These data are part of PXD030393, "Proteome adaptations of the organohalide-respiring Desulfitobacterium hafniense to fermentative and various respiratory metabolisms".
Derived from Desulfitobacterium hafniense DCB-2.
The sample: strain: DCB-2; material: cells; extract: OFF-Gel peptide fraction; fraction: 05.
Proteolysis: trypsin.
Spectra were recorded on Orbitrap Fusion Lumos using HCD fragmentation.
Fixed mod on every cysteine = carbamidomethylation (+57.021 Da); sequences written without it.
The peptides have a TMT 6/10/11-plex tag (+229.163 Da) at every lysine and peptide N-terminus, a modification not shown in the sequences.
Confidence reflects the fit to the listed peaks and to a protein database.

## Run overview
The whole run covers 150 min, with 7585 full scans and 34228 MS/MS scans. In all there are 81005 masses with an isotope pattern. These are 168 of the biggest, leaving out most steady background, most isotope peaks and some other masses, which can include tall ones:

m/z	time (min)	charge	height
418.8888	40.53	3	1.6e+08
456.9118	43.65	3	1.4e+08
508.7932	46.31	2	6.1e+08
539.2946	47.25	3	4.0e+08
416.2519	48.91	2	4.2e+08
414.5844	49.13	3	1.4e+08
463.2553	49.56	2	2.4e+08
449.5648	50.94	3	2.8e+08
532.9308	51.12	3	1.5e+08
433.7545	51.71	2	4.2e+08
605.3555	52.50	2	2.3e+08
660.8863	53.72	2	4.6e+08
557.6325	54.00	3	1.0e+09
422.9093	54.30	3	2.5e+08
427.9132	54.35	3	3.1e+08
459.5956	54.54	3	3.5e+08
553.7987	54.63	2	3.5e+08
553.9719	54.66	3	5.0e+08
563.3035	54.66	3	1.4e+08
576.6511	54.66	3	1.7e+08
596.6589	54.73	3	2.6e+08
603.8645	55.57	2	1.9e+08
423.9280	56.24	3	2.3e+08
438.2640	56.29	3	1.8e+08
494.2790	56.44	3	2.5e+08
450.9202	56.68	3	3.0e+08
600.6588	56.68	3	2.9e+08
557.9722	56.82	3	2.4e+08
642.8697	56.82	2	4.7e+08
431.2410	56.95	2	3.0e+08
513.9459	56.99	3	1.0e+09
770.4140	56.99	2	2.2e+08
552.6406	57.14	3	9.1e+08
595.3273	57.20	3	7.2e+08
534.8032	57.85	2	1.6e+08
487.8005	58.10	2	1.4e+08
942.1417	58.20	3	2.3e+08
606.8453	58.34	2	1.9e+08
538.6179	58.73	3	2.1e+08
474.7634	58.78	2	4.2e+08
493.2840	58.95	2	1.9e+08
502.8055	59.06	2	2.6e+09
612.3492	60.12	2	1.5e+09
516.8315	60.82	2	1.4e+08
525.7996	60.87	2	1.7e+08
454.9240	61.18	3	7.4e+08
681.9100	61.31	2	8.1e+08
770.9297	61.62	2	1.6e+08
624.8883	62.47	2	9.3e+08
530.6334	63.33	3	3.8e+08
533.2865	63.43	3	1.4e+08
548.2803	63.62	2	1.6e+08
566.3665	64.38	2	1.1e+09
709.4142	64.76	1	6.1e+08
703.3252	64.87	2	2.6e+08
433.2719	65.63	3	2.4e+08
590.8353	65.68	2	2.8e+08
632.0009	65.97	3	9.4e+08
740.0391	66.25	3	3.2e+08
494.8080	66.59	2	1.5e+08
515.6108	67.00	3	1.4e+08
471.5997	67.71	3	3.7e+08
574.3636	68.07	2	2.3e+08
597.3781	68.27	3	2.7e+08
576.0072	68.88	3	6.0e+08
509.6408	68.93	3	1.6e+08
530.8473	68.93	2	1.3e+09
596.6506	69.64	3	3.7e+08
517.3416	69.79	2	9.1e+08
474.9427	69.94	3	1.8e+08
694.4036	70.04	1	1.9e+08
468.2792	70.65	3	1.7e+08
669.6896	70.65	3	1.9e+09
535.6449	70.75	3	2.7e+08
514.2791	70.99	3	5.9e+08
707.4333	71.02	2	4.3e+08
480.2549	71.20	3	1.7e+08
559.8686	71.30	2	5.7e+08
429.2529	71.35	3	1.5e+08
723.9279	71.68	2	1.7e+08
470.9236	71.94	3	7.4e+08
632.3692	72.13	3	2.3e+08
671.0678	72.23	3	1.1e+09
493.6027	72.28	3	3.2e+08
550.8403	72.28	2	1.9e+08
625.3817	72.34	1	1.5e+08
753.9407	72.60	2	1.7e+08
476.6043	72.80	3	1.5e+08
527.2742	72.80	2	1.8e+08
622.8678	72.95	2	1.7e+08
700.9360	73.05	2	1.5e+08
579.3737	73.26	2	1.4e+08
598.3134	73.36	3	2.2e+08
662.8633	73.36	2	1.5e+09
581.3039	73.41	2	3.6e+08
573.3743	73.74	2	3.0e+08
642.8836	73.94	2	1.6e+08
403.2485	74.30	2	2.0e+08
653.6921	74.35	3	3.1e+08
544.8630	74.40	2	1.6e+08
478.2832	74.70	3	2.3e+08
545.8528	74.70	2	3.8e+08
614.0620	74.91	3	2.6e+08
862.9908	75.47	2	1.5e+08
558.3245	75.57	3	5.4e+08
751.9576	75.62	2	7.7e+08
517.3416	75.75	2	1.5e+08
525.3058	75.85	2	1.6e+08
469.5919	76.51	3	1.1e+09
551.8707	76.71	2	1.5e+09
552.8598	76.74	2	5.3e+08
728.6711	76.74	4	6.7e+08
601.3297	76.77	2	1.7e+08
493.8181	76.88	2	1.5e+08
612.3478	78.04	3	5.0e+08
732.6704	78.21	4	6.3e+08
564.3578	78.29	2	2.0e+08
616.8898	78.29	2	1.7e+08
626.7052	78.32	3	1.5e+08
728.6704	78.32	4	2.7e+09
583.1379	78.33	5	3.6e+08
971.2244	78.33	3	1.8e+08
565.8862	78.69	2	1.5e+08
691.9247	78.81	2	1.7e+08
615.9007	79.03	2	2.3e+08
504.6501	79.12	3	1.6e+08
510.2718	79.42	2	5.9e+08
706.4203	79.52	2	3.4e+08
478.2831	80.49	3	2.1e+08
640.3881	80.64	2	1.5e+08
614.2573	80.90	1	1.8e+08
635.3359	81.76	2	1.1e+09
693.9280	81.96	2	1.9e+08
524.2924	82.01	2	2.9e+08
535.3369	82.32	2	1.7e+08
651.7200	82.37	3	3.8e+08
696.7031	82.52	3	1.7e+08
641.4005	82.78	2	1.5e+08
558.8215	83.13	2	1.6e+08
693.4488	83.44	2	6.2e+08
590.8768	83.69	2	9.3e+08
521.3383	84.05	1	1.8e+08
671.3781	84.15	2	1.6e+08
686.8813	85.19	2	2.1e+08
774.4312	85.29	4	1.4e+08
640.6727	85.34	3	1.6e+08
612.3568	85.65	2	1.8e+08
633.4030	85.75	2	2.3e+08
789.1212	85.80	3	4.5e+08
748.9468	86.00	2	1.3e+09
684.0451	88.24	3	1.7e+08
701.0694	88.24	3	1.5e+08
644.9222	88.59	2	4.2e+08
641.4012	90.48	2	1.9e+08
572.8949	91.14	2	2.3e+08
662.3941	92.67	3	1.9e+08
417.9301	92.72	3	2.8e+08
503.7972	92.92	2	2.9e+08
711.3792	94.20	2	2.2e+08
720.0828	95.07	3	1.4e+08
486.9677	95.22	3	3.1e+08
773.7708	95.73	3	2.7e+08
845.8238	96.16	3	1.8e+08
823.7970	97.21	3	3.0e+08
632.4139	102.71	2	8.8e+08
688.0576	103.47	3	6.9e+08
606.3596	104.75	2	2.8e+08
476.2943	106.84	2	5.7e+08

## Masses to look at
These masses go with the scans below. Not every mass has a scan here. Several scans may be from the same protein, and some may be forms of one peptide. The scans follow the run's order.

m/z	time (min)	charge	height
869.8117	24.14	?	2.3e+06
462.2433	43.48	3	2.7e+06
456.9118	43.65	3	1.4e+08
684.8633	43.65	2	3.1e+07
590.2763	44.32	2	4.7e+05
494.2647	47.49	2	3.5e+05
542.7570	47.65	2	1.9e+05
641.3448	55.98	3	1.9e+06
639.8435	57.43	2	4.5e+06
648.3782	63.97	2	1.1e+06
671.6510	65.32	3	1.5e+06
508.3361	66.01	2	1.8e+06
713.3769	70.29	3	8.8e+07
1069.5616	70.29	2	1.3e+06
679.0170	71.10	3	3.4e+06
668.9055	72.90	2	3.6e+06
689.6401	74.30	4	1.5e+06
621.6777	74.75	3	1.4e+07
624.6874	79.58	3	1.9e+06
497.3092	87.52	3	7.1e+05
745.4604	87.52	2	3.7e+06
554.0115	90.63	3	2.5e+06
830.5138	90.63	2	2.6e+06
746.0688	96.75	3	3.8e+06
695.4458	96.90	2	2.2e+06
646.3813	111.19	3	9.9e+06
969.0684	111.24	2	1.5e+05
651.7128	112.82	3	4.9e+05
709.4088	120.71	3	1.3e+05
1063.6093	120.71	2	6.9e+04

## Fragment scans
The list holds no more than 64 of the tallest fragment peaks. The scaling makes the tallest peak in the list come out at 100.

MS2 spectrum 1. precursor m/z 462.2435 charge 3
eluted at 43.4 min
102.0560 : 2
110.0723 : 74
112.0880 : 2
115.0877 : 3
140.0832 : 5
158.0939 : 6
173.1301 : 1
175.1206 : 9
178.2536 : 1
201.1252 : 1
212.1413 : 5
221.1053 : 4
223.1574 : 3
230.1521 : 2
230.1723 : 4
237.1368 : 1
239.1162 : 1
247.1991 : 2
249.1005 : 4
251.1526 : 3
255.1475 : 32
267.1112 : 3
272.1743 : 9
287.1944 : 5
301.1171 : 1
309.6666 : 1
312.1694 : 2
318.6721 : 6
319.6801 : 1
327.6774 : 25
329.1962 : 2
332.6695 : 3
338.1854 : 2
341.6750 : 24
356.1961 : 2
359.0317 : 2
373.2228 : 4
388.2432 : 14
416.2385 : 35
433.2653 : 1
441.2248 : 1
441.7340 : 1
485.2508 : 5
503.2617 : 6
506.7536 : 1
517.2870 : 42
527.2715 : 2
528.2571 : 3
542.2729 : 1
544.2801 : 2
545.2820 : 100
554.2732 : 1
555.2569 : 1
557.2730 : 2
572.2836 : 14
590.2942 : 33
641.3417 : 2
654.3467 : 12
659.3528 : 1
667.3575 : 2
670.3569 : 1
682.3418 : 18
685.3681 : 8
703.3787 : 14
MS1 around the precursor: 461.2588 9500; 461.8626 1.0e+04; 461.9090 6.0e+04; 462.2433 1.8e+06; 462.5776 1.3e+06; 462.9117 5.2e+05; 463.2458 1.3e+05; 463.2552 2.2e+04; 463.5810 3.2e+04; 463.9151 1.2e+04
Peptide: none found

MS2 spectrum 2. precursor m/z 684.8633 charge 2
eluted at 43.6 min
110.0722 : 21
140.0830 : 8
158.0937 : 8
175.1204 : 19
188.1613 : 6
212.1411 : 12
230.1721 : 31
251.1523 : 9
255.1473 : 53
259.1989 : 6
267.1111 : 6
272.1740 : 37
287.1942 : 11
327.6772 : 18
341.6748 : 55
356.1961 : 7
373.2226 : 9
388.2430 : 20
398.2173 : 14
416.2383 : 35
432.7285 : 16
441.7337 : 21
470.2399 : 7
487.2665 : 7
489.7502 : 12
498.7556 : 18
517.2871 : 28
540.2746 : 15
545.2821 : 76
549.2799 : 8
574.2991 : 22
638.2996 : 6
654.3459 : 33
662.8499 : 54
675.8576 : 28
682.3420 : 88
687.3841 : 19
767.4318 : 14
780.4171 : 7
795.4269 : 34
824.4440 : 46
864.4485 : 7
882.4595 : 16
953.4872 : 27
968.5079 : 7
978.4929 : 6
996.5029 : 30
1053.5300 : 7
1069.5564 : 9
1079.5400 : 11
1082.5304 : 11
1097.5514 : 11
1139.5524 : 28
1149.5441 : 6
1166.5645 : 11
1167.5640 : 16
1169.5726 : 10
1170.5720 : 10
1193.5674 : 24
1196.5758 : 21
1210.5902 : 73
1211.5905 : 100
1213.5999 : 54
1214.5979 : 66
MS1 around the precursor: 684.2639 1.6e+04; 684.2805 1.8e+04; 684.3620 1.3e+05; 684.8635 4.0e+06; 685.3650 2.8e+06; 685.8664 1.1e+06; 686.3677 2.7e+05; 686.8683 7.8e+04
Peptide: GEEHLSNTPR
Confidence: near certain, 99%
From: Glutamate--tRNA ligase (gltX, Q250Q8)
Peak identities:
110.0722,imm(H)
158.0937,y1-NH3
175.1204,y1
230.1721,tag ion
251.1523,int HL
255.1473,y2-NH3
259.1989,a1
267.1111,int EH
272.1740,y2
287.1942,b1
356.1961,y3-NH3
373.2226,y3
388.2430,a2
398.2173,b5^2
416.2383,b2
432.7285,b6-H2O^2
441.7337,b6^2
470.2399,y4-NH3
487.2665,y4
489.7502,b7-H2O^2
498.7556,b7^2
517.2871,a3
540.2746,b8-H2O^2
545.2821,b3
549.2799,b8^2
574.2991,y5
654.3459,a4
675.8576,precursor-H2O^2
682.3420,b4
687.3841,y6
767.4318,a5
795.4269,b5
824.4440,y7
864.4485,b6-H2O
882.4595,b6
953.4872,y8
968.5079,a7
978.4929,b7-H2O
996.5029,b7
1069.5564,a8
1079.5400,b8-H2O
1082.5304,y9
1097.5514,b8

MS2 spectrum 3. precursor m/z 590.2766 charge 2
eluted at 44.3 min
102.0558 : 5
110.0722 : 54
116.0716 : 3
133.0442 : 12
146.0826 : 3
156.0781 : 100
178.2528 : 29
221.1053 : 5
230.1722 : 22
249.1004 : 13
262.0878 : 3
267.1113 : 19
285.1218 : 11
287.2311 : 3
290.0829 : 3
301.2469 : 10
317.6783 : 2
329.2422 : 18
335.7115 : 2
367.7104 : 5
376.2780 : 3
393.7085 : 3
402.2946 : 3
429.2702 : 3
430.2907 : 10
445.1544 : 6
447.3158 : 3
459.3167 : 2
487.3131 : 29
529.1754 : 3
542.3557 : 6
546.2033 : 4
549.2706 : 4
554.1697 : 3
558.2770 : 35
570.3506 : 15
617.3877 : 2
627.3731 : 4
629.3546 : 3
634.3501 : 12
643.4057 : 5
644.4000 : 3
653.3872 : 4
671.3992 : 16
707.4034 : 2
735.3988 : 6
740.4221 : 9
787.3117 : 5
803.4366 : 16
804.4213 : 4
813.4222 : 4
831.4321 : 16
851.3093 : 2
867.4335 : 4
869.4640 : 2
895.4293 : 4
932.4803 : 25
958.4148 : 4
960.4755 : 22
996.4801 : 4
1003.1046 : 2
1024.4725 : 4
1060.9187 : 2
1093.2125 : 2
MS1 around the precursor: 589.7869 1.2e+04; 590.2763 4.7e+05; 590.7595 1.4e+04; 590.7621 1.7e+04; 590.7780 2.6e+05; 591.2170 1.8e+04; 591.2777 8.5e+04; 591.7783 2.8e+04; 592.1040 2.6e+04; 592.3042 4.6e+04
Peptide: VTGM[Oxidation]TCEH
Confidence: near certain, 99%
From: Copper-exporting P-type ATPase (Dhaf_3727, B8FRI3)
Peak identities:
102.0558,imm(E)
110.0722,imm(H)
133.0442,imm(C(cam))
156.0781,y1
230.1722,tag ion
262.0878,int TC
267.1113,y2-H2O
285.1218,y2
290.0829,int CE
301.2469,a1
329.2422,b1
402.2946,a2
430.2907,b2
445.1544,y3
459.3167,a3
487.3131,b3
546.2033,y4
558.2770,precursor-CH4SO^2
570.3506,b4-CH4SO
634.3501,b4
671.3992,b5-CH4SO
707.4034,a5
735.3988,b5
787.3117,y7-CH4SO
831.4321,b6-CH4SO
851.3093,y7
867.4335,a6
895.4293,b6
960.4755,b7-CH4SO
996.4801,a7
1024.4725,b7

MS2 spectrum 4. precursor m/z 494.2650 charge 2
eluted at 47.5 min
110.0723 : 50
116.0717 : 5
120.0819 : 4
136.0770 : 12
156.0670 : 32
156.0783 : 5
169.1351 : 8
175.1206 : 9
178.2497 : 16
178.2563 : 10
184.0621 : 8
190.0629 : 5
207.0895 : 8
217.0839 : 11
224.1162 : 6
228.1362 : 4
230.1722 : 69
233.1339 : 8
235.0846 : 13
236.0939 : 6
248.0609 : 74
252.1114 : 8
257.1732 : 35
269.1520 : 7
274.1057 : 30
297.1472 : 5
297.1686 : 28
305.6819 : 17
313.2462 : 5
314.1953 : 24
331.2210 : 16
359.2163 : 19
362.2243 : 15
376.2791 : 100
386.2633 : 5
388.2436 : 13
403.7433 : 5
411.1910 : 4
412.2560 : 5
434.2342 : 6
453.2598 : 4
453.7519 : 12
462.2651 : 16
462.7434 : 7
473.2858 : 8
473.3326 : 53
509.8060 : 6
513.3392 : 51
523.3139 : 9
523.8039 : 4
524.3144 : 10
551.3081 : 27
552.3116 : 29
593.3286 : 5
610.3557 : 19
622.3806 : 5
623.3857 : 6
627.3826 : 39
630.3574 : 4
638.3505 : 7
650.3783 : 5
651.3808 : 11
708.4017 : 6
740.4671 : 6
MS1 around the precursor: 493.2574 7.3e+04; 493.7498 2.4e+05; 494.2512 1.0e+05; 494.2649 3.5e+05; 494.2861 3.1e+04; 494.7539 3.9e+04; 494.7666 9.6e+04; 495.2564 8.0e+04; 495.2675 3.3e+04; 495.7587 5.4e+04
Peptide: not identified

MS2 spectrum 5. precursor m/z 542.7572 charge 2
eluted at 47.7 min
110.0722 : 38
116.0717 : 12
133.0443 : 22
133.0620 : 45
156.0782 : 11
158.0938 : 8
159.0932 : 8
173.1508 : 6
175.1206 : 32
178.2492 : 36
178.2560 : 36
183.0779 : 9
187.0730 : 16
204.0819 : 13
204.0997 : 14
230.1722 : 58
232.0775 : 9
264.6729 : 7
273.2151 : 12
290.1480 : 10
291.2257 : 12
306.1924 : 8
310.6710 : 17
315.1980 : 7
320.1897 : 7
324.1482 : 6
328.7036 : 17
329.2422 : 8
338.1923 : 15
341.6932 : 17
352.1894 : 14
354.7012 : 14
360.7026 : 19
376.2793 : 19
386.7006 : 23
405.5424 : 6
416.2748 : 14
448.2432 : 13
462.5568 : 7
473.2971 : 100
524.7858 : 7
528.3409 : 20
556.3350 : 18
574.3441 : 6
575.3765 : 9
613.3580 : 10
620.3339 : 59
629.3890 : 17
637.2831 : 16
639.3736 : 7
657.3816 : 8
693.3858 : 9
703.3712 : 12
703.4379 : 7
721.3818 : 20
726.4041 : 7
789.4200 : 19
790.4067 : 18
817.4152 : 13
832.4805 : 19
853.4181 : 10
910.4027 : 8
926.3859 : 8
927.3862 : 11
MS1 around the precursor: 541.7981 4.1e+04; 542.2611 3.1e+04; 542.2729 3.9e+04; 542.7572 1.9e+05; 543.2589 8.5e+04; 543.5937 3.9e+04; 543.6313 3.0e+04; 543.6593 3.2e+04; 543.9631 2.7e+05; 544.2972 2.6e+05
Peptide: VSGM[Oxidation]TCAN
Confidence: near certain, 99%
From: Copper-exporting P-type ATPase (Dhaf_3727, B8FRI3)
Peak identities:
133.0443,imm(C(cam))
133.0620,y1
187.0730,y2-NH3
204.0997,y2
230.1722,tag ion
329.2422,b1
416.2748,b2
473.2971,b3
556.3350,b4-CH4SO
620.3339,b4
657.3816,b5-CH4SO
693.3858,a5
703.3712,b5-H2O
721.3818,b5
817.4152,b6-CH4SO

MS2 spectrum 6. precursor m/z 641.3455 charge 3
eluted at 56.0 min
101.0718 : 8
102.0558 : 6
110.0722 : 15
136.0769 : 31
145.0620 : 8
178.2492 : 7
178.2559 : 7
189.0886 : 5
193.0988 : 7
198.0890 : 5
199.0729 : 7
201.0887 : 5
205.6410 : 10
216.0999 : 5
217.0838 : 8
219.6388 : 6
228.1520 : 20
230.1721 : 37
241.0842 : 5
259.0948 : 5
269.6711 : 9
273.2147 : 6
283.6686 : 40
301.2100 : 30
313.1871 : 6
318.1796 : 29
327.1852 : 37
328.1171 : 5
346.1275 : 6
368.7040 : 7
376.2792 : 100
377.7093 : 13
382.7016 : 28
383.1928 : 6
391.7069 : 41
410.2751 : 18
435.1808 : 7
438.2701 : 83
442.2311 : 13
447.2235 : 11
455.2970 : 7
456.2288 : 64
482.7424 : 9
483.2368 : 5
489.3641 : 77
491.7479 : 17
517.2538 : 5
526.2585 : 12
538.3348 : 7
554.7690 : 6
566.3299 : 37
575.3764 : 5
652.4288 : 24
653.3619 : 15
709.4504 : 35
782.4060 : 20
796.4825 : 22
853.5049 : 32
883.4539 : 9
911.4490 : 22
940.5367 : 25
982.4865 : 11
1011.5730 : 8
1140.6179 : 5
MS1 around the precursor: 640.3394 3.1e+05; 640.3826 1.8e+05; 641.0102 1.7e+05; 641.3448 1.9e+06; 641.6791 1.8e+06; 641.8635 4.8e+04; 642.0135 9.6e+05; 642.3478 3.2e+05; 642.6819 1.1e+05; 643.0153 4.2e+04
Peptide: AHQSEEASGSGYIK
Confidence: near certain, 99%
From: Flavocytochrome c (Dhaf_3768, B8FRM4)
Peak identities:
101.0718,imm(Q)
102.0558,imm(E)
110.0722,imm(H)
136.0769,imm(Y)
145.0620,int SG
189.0886,int SE-CO
198.0890,int QS-H2O
199.0729,int SE-H2O
201.0887,int EA
216.0999,int QS
217.0838,int SE
219.6388,b2^2
230.1721,tag ion
241.0842,int EE-H2O
259.0948,int EE
273.2147,a1
283.6686,b3^2
301.2100,b1
318.1796,b4-H2O^2
327.1852,b4^2
328.1171,int SEE-H2O
346.1275,int SEE
376.2792,y1
382.7016,b5-H2O^2
383.1928,b5-NH3^2
391.7069,b5^2
410.2751,a2
438.2701,b2
447.2235,b6-H2O^2
456.2288,b6^2
482.7424,b7-H2O^2
483.2368,b7-NH3^2
489.3641,y2
491.7479,b7^2
526.2585,b8-H2O^2
538.3348,a3
554.7690,b9-H2O^2
566.3299,b3
652.4288,y3
653.3619,b4
709.4504,y4
782.4060,b5
796.4825,y5
853.5049,y6
883.4539,a6
911.4490,b6
940.5367,y7
982.4865,b7
1011.5730,y8
1140.6179,y9

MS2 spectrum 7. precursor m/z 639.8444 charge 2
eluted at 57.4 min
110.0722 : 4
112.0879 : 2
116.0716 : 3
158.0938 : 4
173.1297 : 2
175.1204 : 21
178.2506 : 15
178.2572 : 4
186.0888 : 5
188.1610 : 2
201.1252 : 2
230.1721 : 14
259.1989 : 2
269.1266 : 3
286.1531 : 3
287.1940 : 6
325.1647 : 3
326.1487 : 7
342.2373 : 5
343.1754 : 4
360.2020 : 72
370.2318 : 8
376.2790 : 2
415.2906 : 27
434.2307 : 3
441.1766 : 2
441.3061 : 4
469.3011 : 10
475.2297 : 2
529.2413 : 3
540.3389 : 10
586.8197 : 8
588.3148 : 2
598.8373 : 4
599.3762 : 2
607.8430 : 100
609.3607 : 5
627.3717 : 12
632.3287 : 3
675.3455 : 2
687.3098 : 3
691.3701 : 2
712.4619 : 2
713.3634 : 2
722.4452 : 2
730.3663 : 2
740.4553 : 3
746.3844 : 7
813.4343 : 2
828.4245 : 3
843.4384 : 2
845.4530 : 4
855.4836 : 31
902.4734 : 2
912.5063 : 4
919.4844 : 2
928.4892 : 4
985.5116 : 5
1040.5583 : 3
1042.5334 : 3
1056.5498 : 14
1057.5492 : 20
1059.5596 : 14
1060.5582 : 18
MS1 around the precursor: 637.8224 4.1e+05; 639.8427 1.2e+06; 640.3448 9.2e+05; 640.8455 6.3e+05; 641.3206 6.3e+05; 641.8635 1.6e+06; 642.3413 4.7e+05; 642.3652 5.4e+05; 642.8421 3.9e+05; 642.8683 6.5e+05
Peptide: GM[Oxidation]VASLDGQR
Confidence: near certain, 99%
From: Porphobilinogen deaminase (hemC, B8G2M2)
Peak identities:
112.0879,imm(R-NH3)
158.0938,y1-NH3
175.1204,y1
230.1721,tag ion
259.1989,a1
286.1531,y2-NH3
287.1940,b1
343.1754,y3-NH3
360.2020,y3
370.2318,b2-CH4SO
434.2307,b2
469.3011,b3-CH4SO
475.2297,y4
540.3389,b4-CH4SO
588.3148,y5
607.8430,precursor-CH4SO^2
627.3717,b5-CH4SO
675.3455,y6
691.3701,b5
740.4553,b6-CH4SO
746.3844,y7
828.4245,y8-NH3
845.4530,y8
855.4836,b7-CH4SO
912.5063,b8-CH4SO
919.4844,b7
928.4892,y9-CH4SO

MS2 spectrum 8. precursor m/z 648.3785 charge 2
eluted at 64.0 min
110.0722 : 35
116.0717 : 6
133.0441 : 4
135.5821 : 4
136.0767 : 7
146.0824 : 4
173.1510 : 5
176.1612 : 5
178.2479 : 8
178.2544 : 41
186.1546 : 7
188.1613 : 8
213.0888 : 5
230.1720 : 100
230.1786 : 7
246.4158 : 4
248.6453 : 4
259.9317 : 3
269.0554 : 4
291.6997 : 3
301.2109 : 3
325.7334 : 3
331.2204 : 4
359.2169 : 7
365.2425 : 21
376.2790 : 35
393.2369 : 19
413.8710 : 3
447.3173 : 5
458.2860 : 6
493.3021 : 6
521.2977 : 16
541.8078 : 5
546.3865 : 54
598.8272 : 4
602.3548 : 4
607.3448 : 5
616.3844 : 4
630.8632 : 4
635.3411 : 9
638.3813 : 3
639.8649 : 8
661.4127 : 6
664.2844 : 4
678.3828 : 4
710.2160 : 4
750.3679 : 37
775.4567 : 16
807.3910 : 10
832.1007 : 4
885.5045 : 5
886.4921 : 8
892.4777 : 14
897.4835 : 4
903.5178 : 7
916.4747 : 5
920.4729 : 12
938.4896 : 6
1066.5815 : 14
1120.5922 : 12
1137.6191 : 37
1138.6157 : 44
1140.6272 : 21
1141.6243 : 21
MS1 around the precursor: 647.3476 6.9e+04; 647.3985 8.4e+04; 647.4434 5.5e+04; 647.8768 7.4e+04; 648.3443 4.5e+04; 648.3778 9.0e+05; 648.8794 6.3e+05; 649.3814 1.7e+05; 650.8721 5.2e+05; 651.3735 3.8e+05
Peptide: YQNDGLK
Confidence: near certain, 99%
From: Copper-exporting P-type ATPase (Dhaf_3727, B8FRI3)
Peak identities:
136.0767,imm(Y)
230.1720,tag ion
365.2425,a1
376.2790,y1
393.2369,b1
493.3021,a2
521.2977,b2
546.3865,y3
607.3448,a3
635.3411,b3
639.8649,precursor-NH3^2
661.4127,y4
750.3679,b4
775.4567,y5
807.3910,b5
885.5045,y6-H2O
886.4921,y6-NH3
892.4777,a6
903.5178,y6
920.4729,b6

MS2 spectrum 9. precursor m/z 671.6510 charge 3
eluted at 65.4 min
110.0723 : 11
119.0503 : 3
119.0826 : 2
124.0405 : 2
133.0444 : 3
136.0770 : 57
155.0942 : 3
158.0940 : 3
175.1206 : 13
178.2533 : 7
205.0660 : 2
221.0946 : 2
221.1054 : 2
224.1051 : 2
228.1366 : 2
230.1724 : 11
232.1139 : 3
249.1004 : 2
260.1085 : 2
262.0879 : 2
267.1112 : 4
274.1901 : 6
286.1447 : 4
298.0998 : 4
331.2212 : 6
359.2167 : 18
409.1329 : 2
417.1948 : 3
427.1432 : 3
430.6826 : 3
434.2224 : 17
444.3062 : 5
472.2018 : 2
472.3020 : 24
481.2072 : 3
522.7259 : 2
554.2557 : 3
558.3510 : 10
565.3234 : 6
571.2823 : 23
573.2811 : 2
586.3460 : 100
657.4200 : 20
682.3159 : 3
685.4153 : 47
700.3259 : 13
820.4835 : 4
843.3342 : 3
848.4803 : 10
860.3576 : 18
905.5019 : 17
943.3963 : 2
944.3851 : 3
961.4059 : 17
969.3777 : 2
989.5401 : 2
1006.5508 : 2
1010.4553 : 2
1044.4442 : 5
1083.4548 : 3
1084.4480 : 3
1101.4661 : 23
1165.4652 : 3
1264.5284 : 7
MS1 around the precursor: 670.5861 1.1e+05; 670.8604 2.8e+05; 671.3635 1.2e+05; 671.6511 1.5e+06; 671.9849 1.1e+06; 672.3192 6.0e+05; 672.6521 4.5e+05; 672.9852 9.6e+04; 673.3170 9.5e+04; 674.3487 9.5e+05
Peptide: ELNVYGM[Oxidation]TCEHCVR
Confidence: near certain, 99%
From: Copper-exporting P-type ATPase (Dhaf_3727, B8FRI3)
Peak identities:
110.0723,imm(H)
133.0444,imm(C(cam))
136.0770,imm(Y)
158.0940,y1-NH3
175.1206,y1
205.0660,int GM[Oxidation]
221.0946,int YG
228.1366,int LN
230.1724,tag ion
232.1139,int CV-CO
249.1004,int EH-H2O
260.1085,int CV
262.0879,int TC
267.1112,int EH
274.1901,y2
286.1447,y4^2
298.0998,int HC
331.2212,a1
359.2167,b1
409.1329,int CEH-H2O
417.1948,y3-NH3
427.1432,int CEH
430.6826,y6^2
434.2224,y3
444.3062,a2
472.2018,y7-H2O^2
472.3020,b2
481.2072,y7^2
554.2557,y4-NH3
558.3510,a3
571.2823,y4
586.3460,b3
657.4200,a4
682.3159,y5-H2O
685.4153,b4
700.3259,y5
820.4835,a5
843.3342,y6-NH3
848.4803,b5
860.3576,y6
905.5019,b6
943.3963,y7-H2O
944.3851,y7-NH3
961.4059,y7
1044.4442,y8-CH4SO
1101.4661,y9-CH4SO
1165.4652,y9
1264.5284,y10-CH4SO

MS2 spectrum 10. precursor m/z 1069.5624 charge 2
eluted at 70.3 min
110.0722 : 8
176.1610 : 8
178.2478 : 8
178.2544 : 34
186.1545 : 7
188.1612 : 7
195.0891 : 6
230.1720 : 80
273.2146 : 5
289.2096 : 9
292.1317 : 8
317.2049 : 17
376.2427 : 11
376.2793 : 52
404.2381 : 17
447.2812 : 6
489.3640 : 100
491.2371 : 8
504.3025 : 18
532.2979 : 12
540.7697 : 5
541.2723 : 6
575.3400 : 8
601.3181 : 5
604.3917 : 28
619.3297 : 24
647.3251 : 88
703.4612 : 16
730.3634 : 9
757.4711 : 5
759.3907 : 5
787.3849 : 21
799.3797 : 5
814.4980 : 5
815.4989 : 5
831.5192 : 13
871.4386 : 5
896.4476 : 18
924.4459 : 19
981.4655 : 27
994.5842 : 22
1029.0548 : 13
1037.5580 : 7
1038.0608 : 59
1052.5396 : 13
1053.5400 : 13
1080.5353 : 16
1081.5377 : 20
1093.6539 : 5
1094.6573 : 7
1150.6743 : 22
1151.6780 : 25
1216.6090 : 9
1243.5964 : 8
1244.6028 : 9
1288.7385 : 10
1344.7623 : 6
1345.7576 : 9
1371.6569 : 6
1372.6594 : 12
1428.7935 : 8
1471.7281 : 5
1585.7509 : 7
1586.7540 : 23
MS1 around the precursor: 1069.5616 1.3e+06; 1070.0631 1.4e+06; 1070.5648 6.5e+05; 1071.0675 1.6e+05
Peptide: SSQDM[Oxidation]GHGVYQVDIK
Confidence: near certain, 99%
From: Chemotaxis protein CheA (Dhaf_4155, B8FTS1)
Peak identities:
110.0722,imm(H)
195.0891,int GH
230.1720,tag ion
289.2096,a1
292.1317,int YQ
317.2049,b1
376.2427,a2
376.2793,y1
404.2381,b2
489.3640,y2
504.3025,a3
532.2979,b3
604.3917,y3
619.3297,a4
647.3251,b4
703.4612,y4
730.3634,b5-CH4SO
787.3849,b6-CH4SO
814.4980,y5-NH3
815.4989,y5-NH3 iso1
831.5192,y5
924.4459,b7-CH4SO
981.4655,b8-CH4SO
994.5842,y6
1037.5580,precursor-CH4SO^2
1080.5353,b9-CH4SO
1081.5377,b9-CH4SO iso1
1093.6539,y7
1094.6573,y7 iso1
1150.6743,y8
1151.6780,y8 iso1
1243.5964,b10-CH4SO
1244.6028,b10-CH4SO iso1
1344.7623,y10
1345.7576,y10 iso1
1371.6569,b11-CH4SO
1585.7509,b13-CH4SO

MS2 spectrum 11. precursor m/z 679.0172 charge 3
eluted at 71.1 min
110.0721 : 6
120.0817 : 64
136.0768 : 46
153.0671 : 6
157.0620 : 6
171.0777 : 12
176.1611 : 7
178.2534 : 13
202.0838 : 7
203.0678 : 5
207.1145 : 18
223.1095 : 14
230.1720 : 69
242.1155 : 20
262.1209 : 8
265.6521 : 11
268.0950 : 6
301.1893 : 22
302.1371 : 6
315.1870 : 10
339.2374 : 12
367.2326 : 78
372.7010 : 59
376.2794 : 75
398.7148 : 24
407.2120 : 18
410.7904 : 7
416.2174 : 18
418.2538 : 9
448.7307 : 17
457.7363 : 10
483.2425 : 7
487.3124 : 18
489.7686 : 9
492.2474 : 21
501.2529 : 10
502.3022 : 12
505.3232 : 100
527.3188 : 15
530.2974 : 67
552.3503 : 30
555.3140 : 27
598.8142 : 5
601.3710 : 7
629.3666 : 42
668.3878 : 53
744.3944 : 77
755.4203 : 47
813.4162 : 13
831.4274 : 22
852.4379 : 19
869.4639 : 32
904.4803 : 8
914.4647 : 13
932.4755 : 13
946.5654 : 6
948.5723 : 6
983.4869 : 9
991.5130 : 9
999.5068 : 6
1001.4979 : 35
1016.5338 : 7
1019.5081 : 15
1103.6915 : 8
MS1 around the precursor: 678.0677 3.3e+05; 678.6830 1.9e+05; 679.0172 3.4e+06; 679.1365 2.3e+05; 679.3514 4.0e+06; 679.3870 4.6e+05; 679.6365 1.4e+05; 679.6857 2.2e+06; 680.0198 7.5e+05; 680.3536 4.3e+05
Peptide: HYVDSTSFNSYEK
Confidence: near certain, 99%
From: Aromatic acid exporter family member 1 (Dhaf_2854, B8FXF8)
Peak identities:
110.0721,imm(H)
120.0817,imm(F)
136.0768,imm(Y)
202.0838,int NS
203.0678,int DS
230.1720,tag ion
262.1209,int FN
265.6521,b2^2
302.1371,int VDS
315.1870,b3^2
339.2374,a1
367.2326,b1
372.7010,b4^2
376.2794,y1
407.2120,b5-H2O^2
416.2174,b5^2
457.7363,b6-H2O^2
487.3124,y2-H2O
501.2529,b7-H2O^2
502.3022,a2
505.3232,y2
530.2974,b2
601.3710,a3
629.3666,b3
668.3878,y3
744.3944,b4
755.4203,y4
813.4162,b5-H2O
831.4274,b5
852.4379,y5-NH3
869.4639,y5
904.4803,a6
914.4647,b6-H2O
932.4755,b6
991.5130,a7
999.5068,y6-NH3
1001.4979,b7-H2O
1016.5338,y6
1019.5081,b7

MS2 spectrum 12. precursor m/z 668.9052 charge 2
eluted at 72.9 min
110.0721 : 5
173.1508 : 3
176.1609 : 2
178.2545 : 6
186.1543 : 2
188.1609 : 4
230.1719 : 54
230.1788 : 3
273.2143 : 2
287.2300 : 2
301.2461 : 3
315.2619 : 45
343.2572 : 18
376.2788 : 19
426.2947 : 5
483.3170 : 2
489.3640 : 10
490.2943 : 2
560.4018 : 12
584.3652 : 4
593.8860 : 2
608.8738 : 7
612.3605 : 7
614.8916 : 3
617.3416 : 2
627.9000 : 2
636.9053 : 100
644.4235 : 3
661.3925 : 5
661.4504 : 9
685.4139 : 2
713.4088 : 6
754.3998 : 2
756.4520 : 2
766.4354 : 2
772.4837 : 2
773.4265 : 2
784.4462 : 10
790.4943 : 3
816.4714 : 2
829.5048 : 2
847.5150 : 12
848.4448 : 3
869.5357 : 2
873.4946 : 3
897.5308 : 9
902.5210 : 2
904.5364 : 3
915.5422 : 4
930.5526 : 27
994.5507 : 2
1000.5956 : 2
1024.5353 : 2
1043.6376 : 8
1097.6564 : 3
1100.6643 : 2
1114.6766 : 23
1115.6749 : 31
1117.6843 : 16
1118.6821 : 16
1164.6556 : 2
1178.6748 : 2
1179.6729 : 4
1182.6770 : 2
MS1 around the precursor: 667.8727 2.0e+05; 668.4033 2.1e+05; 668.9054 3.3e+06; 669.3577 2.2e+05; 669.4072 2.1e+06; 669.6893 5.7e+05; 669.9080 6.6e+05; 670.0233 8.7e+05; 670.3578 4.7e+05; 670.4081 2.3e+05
Peptide: IM[Oxidation]GETALK
Confidence: near certain, 99%
From: Beta-ketoacyl-[acyl-carrier-protein] synthase III (fabH, B8FRS6)
Peak identities:
230.1719,tag ion
315.2619,a1
343.2572,b1
376.2788,y1
426.2947,b2-CH4SO
483.3170,b3-CH4SO
489.3640,y2
490.2943,b2
560.4018,y3
612.3605,b4-CH4SO
636.9053,precursor-CH4SO^2
644.4235,y4-NH3
661.4504,y4
713.4088,b5-CH4SO
772.4837,y5-H2O
784.4462,b6-CH4SO
790.4943,y5
829.5048,y6-H2O
847.5150,y6
848.4448,b6
897.5308,b7-CH4SO
930.5526,y7-CH4SO
994.5507,y7

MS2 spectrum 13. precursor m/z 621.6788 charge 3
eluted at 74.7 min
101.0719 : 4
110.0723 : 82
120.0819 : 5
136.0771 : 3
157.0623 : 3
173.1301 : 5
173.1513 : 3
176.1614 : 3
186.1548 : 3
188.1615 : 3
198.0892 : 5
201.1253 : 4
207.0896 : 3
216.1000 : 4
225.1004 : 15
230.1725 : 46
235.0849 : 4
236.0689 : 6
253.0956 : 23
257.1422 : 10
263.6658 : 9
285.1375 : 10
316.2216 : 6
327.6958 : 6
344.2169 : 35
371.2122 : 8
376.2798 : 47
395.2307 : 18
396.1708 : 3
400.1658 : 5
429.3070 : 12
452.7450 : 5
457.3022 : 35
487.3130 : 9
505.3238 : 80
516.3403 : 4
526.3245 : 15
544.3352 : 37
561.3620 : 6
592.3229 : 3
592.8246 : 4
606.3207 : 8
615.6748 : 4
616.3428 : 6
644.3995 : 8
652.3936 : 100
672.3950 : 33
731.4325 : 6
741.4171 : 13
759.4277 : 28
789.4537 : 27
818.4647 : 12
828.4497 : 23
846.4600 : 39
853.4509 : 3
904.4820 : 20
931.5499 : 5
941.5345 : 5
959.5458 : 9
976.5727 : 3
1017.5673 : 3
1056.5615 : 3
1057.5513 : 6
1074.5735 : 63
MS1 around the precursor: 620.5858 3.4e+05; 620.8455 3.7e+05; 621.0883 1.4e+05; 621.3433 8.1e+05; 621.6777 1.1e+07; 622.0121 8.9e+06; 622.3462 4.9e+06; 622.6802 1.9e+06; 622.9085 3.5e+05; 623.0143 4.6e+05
Peptide: NLSQSSIDHFEK
Confidence: near certain, 99%
From: GCN5-related N-acetyltransferase (Dhaf_3046, B8G008)
Peak identities:
101.0719,imm(Q)
110.0723,imm(H)
120.0819,imm(F)
173.1301,int LS-CO
198.0892,int SQ-H2O
201.1253,int LS
216.1000,int SQ
225.1004,int DH-CO
230.1725,tag ion
253.0956,int DH
257.1422,int HF-CO
285.1375,int HF
316.2216,a1
344.2169,b1
376.2798,y1
395.2307,y4^2
400.1658,int DHF
429.3070,a2
452.7450,y5^2
457.3022,b2
487.3130,y2-H2O
505.3238,y2
516.3403,a3
526.3245,b3-H2O
544.3352,b3
606.3207,b9^2
615.6748,precursor-H2O^3
644.3995,a4
652.3936,y3
672.3950,b4
731.4325,a5
741.4171,b5-H2O
759.4277,b5
789.4537,y4
818.4647,a6
828.4497,b6-H2O
846.4600,b6
904.4820,y5
931.5499,a7
941.5345,b7-H2O
959.5458,b7
1017.5673,y6
1056.5615,b8-H2O
1057.5513,b8-NH3
1074.5735,b8

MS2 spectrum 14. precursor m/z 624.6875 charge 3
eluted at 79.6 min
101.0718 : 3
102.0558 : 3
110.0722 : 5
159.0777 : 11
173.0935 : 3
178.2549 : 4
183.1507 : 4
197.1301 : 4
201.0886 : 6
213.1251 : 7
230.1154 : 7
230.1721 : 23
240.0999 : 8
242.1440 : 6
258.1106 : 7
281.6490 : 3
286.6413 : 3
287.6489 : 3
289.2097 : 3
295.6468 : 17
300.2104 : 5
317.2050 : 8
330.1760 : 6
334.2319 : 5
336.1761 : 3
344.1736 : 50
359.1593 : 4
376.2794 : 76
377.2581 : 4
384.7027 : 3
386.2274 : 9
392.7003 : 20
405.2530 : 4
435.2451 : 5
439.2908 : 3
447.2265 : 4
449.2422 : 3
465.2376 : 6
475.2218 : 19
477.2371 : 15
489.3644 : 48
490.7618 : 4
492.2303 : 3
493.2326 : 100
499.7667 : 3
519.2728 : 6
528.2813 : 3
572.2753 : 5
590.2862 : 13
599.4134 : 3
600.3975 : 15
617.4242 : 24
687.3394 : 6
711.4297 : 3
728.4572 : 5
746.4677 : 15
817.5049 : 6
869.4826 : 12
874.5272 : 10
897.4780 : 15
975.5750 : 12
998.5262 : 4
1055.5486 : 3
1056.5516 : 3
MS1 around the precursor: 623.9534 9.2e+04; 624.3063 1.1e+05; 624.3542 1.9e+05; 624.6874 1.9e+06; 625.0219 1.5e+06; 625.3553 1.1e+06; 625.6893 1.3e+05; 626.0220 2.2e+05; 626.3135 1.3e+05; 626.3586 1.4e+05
Peptide: SCP[Oxidation]PPITGAEQLK
Confidence: likely, 70%
Runners-up: anything else, long shot, 30%
From: 2-hydroxyglutaryl-CoA dehydratase D-component (Dhaf_3912, B8FSD9), if the peptide is right
Peak identities:
101.0718,imm(Q)
102.0558,imm(E)
159.0777,int TG
173.0935,int AE-CO
201.0886,int AE
230.1154,int TGA
230.1721,tag ion
240.0999,int EQ-H2O
258.1106,int EQ
289.2097,a1
317.2050,b1
359.1593,int TGAE
376.2794,y1
449.2422,a2
477.2371,b2
489.3644,y2
572.2753,b3-H2O
590.2862,b3
599.4134,y3-H2O
600.3975,y3-NH3
617.4242,y3
687.3394,b4
728.4572,y4-H2O
746.4677,y4
817.5049,y5
869.4826,a6
874.5272,y6
897.4780,b6
975.5750,y7
998.5262,b7
1055.5486,b8
1056.5516,b8 iso1

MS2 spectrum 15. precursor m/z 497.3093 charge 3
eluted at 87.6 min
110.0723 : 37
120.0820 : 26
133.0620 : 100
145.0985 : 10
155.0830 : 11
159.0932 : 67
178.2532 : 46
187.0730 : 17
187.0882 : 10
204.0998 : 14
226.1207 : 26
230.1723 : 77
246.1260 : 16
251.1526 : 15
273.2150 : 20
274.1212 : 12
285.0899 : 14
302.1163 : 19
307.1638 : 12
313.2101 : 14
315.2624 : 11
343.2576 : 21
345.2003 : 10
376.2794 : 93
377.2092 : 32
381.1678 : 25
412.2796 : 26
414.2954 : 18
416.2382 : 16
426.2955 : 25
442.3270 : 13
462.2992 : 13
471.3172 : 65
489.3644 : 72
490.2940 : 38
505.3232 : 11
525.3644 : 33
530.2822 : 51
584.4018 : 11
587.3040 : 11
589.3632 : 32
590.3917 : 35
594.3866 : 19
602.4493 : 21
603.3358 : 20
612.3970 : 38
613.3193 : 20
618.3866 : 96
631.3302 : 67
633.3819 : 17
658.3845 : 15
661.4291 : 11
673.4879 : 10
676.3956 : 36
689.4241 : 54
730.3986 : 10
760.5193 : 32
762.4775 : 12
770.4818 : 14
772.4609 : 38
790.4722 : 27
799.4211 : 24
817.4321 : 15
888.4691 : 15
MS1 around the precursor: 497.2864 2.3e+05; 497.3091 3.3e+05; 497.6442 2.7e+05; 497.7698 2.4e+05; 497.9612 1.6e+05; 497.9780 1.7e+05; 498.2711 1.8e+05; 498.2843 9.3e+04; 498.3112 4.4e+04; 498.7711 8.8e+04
Peptide: DANTVSALIK
Confidence: near certain, 99%
From: Prokaryotic membrane lipoprotein lipid attachment site profile (Dhaf_0273, B8G0S2)
Peak identities:
230.1723,tag ion
345.2003,b1
376.2794,y1
416.2382,b2
489.3644,y2
530.2822,b3
602.4493,y3
603.3358,a4
613.3193,b4-H2O
631.3302,b4
673.4879,y4
730.3986,b5
760.5193,y5
799.4211,b6-H2O
817.4321,b6
888.4691,b7

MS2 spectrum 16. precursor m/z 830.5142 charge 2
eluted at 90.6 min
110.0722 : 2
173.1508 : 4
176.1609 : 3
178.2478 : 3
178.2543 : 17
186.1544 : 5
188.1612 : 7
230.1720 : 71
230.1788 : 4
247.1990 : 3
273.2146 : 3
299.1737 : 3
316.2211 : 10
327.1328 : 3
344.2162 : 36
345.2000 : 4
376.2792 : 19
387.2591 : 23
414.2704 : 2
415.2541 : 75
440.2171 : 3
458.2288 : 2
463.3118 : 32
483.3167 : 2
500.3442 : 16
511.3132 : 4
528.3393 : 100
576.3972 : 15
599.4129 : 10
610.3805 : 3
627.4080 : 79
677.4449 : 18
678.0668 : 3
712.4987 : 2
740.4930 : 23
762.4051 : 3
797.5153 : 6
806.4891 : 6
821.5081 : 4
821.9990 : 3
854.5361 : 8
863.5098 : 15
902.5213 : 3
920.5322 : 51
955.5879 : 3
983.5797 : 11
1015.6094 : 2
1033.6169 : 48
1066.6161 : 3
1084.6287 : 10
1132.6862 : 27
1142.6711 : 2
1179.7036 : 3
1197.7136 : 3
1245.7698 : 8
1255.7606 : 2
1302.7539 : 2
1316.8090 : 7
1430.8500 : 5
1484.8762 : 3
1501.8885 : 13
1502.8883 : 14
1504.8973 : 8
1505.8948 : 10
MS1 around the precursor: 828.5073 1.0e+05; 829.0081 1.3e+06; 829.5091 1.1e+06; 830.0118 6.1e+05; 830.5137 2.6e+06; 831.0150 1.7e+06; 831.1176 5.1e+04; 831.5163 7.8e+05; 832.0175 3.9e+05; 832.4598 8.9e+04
Peptide: NALVIGGETLSK
Confidence: near certain, 99%
From: Beta-ketoacyl-[acyl-carrier-protein] synthase III (fabH, B8FRS6)
Peak identities:
230.1720,tag ion
316.2211,a1
344.2162,b1
376.2792,y1
387.2591,a2
415.2541,b2
463.3118,y2
500.3442,a3
511.3132,b3-NH3
528.3393,b3
576.3972,y3
599.4129,a4
610.3805,b4-NH3
627.4080,b4
677.4449,y4
712.4987,a5
740.4930,b5
797.5153,b6
806.4891,y5
821.5081,precursor-H2O^2
821.9990,precursor-NH3^2
854.5361,b7
863.5098,y6
902.5213,y7-H2O
920.5322,y7
955.5879,a8
983.5797,b8
1015.6094,y8-H2O
1033.6169,y8
1066.6161,b9-H2O
1084.6287,b9
1132.6862,y9
1179.7036,b10-H2O
1197.7136,b10
1245.7698,y10
1316.8090,y11

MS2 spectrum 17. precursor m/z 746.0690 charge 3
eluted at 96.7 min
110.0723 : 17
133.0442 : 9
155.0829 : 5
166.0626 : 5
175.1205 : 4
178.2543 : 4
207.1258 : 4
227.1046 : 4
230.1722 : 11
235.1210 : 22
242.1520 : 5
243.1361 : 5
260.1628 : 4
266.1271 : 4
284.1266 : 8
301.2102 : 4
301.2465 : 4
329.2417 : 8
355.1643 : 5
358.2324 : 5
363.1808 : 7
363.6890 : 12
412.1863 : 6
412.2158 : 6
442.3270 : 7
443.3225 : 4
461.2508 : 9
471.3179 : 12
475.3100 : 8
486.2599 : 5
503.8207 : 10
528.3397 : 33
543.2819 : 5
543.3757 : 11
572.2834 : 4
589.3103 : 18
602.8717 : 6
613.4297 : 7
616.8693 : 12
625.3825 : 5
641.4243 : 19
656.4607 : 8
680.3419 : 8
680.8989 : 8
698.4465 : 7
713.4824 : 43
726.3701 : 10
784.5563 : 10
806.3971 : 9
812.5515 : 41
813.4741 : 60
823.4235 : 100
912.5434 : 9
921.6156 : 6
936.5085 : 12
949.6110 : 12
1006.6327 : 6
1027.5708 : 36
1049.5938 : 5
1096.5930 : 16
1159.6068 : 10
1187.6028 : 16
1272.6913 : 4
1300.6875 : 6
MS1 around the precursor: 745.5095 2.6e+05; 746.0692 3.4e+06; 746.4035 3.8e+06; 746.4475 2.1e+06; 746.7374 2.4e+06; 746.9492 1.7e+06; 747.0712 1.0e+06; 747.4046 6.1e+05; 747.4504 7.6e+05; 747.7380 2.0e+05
Peptide: AGLGIGDVDCLIPHQANTR
Confidence: near certain, 99%
From: Beta-ketoacyl-[acyl-carrier-protein] synthase III (fabH, B8FRS6)
Peak identities:
110.0723,imm(H)
133.0442,imm(C(cam))
175.1205,y1
207.1258,int PH-CO
230.1722,tag ion
235.1210,int PH
266.1271,int HQ
301.2102,b1
358.2324,b2
363.1808,int PHQ
363.6890,y6^2
412.2158,y7^2
443.3225,a3
461.2508,y4
471.3179,b3
528.3397,b4
572.2834,y5-NH3
589.3103,y5
613.4297,a5
641.4243,b5
698.4465,b6
726.3701,y6
806.3971,y7-NH3
813.4741,b7
823.4235,y7
912.5434,b8
936.5085,y8
1027.5708,b9
1049.5938,y9
1159.6068,a10
1187.6028,b10
1272.6913,a11
1300.6875,b11

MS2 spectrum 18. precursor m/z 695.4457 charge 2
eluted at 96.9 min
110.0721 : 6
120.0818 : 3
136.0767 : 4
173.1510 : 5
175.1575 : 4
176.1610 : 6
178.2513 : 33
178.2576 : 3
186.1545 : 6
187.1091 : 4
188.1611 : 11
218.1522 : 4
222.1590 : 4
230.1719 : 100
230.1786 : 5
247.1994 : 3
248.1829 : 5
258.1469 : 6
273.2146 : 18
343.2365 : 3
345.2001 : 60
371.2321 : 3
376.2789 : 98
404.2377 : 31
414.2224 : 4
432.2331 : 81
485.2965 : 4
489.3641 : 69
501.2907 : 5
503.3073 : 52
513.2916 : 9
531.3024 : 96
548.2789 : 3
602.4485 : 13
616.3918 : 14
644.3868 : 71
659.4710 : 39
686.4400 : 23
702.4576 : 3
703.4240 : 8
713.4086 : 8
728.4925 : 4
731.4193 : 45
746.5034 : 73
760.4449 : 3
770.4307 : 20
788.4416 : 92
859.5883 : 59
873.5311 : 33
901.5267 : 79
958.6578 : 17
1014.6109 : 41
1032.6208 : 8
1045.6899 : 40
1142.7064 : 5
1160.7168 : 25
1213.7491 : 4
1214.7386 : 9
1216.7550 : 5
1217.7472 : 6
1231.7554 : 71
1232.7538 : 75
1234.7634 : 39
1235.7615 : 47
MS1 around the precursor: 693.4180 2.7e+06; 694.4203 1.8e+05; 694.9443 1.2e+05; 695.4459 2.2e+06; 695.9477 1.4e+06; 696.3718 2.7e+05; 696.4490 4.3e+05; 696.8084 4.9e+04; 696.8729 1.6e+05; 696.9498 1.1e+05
Peptide: DSVLSGIIK
Confidence: near certain, 99%
From: Copper-exporting P-type ATPase (Dhaf_3727, B8FRI3)
Peak identities:
187.1091,int SV
230.1719,tag ion
258.1469,int LSG
345.2001,b1
371.2321,int LSGI
376.2789,y1
404.2377,a2
414.2224,b2-H2O
432.2331,b2
489.3641,y2
503.3073,a3
513.2916,b3-H2O
531.3024,b3
602.4485,y3
616.3918,a4
644.3868,b4
659.4710,y4
686.4400,precursor-H2O^2
703.4240,a5
713.4086,b5-H2O
728.4925,y5-H2O
731.4193,b5
746.5034,y5
760.4449,a6
770.4307,b6-H2O
788.4416,b6
859.5883,y6
873.5311,a7
901.5267,b7
958.6578,y7
1014.6109,b8
1045.6899,y8

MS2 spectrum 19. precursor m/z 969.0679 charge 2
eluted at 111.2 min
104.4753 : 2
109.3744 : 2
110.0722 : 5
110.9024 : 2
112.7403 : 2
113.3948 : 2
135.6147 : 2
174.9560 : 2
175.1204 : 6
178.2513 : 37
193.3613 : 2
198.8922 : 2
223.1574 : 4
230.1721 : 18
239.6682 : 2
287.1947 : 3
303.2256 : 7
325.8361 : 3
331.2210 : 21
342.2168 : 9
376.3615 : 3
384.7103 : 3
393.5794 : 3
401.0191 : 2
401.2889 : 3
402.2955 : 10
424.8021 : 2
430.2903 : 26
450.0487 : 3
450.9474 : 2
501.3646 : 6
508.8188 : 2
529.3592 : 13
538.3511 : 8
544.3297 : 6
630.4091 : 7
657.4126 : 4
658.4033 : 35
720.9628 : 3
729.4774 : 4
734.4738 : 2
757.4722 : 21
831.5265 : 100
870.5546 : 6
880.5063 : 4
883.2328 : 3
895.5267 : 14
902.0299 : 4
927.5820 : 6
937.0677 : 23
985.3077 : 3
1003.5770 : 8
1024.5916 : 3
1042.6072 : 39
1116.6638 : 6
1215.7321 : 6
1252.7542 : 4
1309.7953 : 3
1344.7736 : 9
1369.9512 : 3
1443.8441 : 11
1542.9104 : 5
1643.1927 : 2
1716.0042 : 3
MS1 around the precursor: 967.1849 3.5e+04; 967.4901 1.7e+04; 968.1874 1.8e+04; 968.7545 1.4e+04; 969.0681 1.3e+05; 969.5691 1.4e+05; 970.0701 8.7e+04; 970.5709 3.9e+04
Peptide: TVVEVIGDPLM[Oxidation]HLIR
Confidence: near certain, 99%
From: Chemotaxis protein CheA (Dhaf_4155, B8FTS1)
Peak identities:
110.0722,imm(H)
175.1204,y1
230.1721,tag ion
303.2256,a1
331.2210,b1
401.2889,y3
402.2955,a2
430.2903,b2
501.3646,a3
529.3592,b3
538.3511,y4
630.4091,a4
658.4033,b4
729.4774,a5
734.4738,y6-CH4SO
757.4722,b5
831.5265,y7-CH4SO
870.5546,b6
895.5267,y7
927.5820,b7
937.0677,precursor-CH4SO^2
1003.5770,y9-CH4SO
1024.5916,b8-H2O
1042.6072,b8
1116.6638,y10-CH4SO
1215.7321,y11-CH4SO
1252.7542,b10
1344.7736,y12-CH4SO
1443.8441,y13-CH4SO
1542.9104,y14-CH4SO

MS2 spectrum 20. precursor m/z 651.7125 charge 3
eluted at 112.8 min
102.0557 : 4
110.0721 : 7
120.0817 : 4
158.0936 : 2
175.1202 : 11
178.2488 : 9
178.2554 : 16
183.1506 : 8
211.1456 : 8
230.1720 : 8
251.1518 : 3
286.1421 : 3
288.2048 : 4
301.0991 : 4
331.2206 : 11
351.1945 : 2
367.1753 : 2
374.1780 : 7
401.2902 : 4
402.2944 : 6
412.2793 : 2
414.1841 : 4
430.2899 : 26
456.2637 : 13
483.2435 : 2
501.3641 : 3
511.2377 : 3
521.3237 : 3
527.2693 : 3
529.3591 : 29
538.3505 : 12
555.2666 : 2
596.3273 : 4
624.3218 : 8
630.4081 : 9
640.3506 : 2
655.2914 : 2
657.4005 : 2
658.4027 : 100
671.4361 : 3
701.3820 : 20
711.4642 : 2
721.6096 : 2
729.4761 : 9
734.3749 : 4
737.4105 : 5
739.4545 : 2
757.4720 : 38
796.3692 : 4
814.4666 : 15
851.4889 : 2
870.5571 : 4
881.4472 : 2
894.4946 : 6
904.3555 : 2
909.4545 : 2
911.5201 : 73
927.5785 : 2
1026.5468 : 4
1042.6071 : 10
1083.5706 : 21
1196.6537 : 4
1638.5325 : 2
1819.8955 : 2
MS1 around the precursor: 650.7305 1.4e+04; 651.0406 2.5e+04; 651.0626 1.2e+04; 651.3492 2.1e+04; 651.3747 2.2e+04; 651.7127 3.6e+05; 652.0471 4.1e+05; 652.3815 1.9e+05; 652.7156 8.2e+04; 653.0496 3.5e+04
Against scan 19, the neutral mass is about 15.99 Da heavier. The peaks in common include scan 19's b4, b5, b6, b7, b8, y1, y3 and y4. Shifted by that mass: that scan's y7 to 911.5201.
Peptide: TVVEVIGDPLM[Dioxidation]HLIR
Confidence: very likely, 90%
From: Chemotaxis protein CheA (Dhaf_4155, B8FTS1)
Peak identities:
102.0557,imm(E)
110.0721,imm(H)
158.0936,y1-NH3
175.1202,y1
183.1506,int PL-CO
211.1456,int PL
230.1720,tag ion
251.1518,int HL
286.1421,int IGD
288.2048,y2
301.0991,int M[Dioxidation]H
331.2206,b1
351.1945,y5^2
374.1780,int PLM[Dioxidation]
401.2902,y3
402.2944,a2
412.2793,b2-H2O
414.1841,int LM[Dioxidation]H
430.2899,b2
456.2637,y7^2
501.3641,a3
511.2377,int PLM[Dioxidation]H
521.3237,y4-NH3
527.2693,int LM[Dioxidation]HL
529.3591,b3
538.3505,y4
624.3218,int PLM[Dioxidation]HL
630.4081,a4
658.4027,b4
701.3820,y5
729.4761,a5
737.4105,int PLM[Dioxidation]HLI
739.4545,b5-H2O
757.4720,b5
814.4666,y6
870.5571,b6
894.4946,y7-NH3
911.5201,y7
927.5785,b7
1026.5468,y8
1042.6071,b8
1083.5706,y9
1196.6537,y10

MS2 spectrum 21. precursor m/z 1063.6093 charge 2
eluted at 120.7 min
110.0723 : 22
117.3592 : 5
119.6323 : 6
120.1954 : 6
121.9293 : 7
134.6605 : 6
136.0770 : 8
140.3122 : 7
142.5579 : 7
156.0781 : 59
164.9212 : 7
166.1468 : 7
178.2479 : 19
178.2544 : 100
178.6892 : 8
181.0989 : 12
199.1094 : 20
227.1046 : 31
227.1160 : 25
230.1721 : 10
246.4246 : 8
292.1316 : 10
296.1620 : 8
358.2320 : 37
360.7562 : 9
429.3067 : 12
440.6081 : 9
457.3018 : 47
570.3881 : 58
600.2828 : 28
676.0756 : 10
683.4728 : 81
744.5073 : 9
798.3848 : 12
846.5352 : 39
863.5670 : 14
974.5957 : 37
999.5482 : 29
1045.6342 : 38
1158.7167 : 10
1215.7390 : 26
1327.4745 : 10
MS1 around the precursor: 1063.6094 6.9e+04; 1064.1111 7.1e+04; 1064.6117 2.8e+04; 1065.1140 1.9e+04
Peptide: QVLIYQALGLPTPEFAH
Confidence: near certain, 99%
From: Glutamate--tRNA ligase (gltX, Q250Q8)
Peak identities:
110.0723,imm(H)
136.0770,imm(Y)
156.0781,y1
181.0989,int PT-H2O
199.1094,int PT
227.1046,int PE
227.1160,y2
230.1721,tag ion
292.1316,int YQ
296.1620,int PTP
358.2320,b1
429.3067,a2
457.3018,b2
570.3881,b3
600.2828,y5
683.4728,b4
798.3848,y7
846.5352,b5
974.5957,b6
1045.6342,b7
1158.7167,b8
1215.7390,b9

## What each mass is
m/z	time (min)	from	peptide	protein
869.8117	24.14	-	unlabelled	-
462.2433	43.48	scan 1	unlabelled	-
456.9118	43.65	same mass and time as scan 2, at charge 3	GEEHLSNTPR	gltX
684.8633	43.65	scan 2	GEEHLSNTPR	gltX
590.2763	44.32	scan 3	VTGM[Oxidation]TCEH	Copper-exporting P-type ATPase (B8FRI3)
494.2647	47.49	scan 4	unlabelled	-
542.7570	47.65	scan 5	VSGM[Oxidation]TCAN	Copper-exporting P-type ATPase (B8FRI3)
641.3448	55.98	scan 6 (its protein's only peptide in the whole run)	AHQSEEASGSGYIK	Flavocytochrome c (B8FRM4) (rests on one peptide)
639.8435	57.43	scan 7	GM[Oxidation]VASLDGQR	hemC
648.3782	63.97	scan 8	YQNDGLK	Copper-exporting P-type ATPase (B8FRI3)
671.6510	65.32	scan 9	ELNVYGM[Oxidation]TCEHCVR	Copper-exporting P-type ATPase (B8FRI3)
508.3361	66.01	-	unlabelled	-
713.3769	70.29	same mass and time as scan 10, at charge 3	SSQDM[Oxidation]GHGVYQVDIK	Chemotaxis protein CheA (B8FTS1)
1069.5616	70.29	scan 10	SSQDM[Oxidation]GHGVYQVDIK	Chemotaxis protein CheA (B8FTS1)
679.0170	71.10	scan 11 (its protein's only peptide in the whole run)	HYVDSTSFNSYEK	Aromatic acid exporter family member 1 (B8FXF8) (rests on one peptide)
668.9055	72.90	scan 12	IM[Oxidation]GETALK	fabH
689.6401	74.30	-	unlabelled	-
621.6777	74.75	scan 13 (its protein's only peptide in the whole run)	NLSQSSIDHFEK	GCN5-related N-acetyltransferase (B8G008) (rests on one peptide)
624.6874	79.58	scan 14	SCP[Oxidation]PPITGAEQLK (uncertain)	2-hydroxyglutaryl-CoA dehydratase D-component (B8FSD9), if the peptide is right
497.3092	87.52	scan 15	DANTVSALIK	Prokaryotic membrane lipoprotein lipid attachment site profile (B8G0S2)
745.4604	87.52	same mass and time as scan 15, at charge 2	DANTVSALIK	Prokaryotic membrane lipoprotein lipid attachment site profile (B8G0S2)
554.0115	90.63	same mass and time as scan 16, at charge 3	NALVIGGETLSK	fabH
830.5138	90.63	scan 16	NALVIGGETLSK	fabH
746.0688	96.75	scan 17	AGLGIGDVDCLIPHQANTR	fabH
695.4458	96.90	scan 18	DSVLSGIIK	Copper-exporting P-type ATPase (B8FRI3)
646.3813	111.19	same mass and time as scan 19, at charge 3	TVVEVIGDPLM[Oxidation]HLIR	Chemotaxis protein CheA (B8FTS1)
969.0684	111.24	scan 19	TVVEVIGDPLM[Oxidation]HLIR	Chemotaxis protein CheA (B8FTS1)
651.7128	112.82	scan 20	TVVEVIGDPLM[Dioxidation]HLIR	Chemotaxis protein CheA (B8FTS1)
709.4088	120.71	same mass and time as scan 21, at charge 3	QVLIYQALGLPTPEFAH	gltX
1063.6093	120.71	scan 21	QVLIYQALGLPTPEFAH	gltX

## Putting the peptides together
- Scans 2 and 21: 2 peptides of Glutamate--tRNA ligase (gltX, Q250Q8). These scans cover residues 212-238 of its 488 residues.
- Scans 3, 5, 8, 9 and 18: 5 peptides of Copper-exporting P-type ATPase (Dhaf_3727, B8FRI3). These scans cover residues 10-17, 90-103, 259-266, 548-556 and 848-854 of its 976 residues.
- Scans 10, 19 and 20: 2 peptides of Chemotaxis protein CheA (Dhaf_4155, B8FTS1). These scans cover residues 175-189 and 444-458 of its 729 residues.
- Scans 12, 16 and 17: 3 peptides of Beta-ketoacyl-[acyl-carrier-protein] synthase III (fabH, B8FRS6). These scans cover residues 134-145, 228-235 and 240-258 of its 331 residues.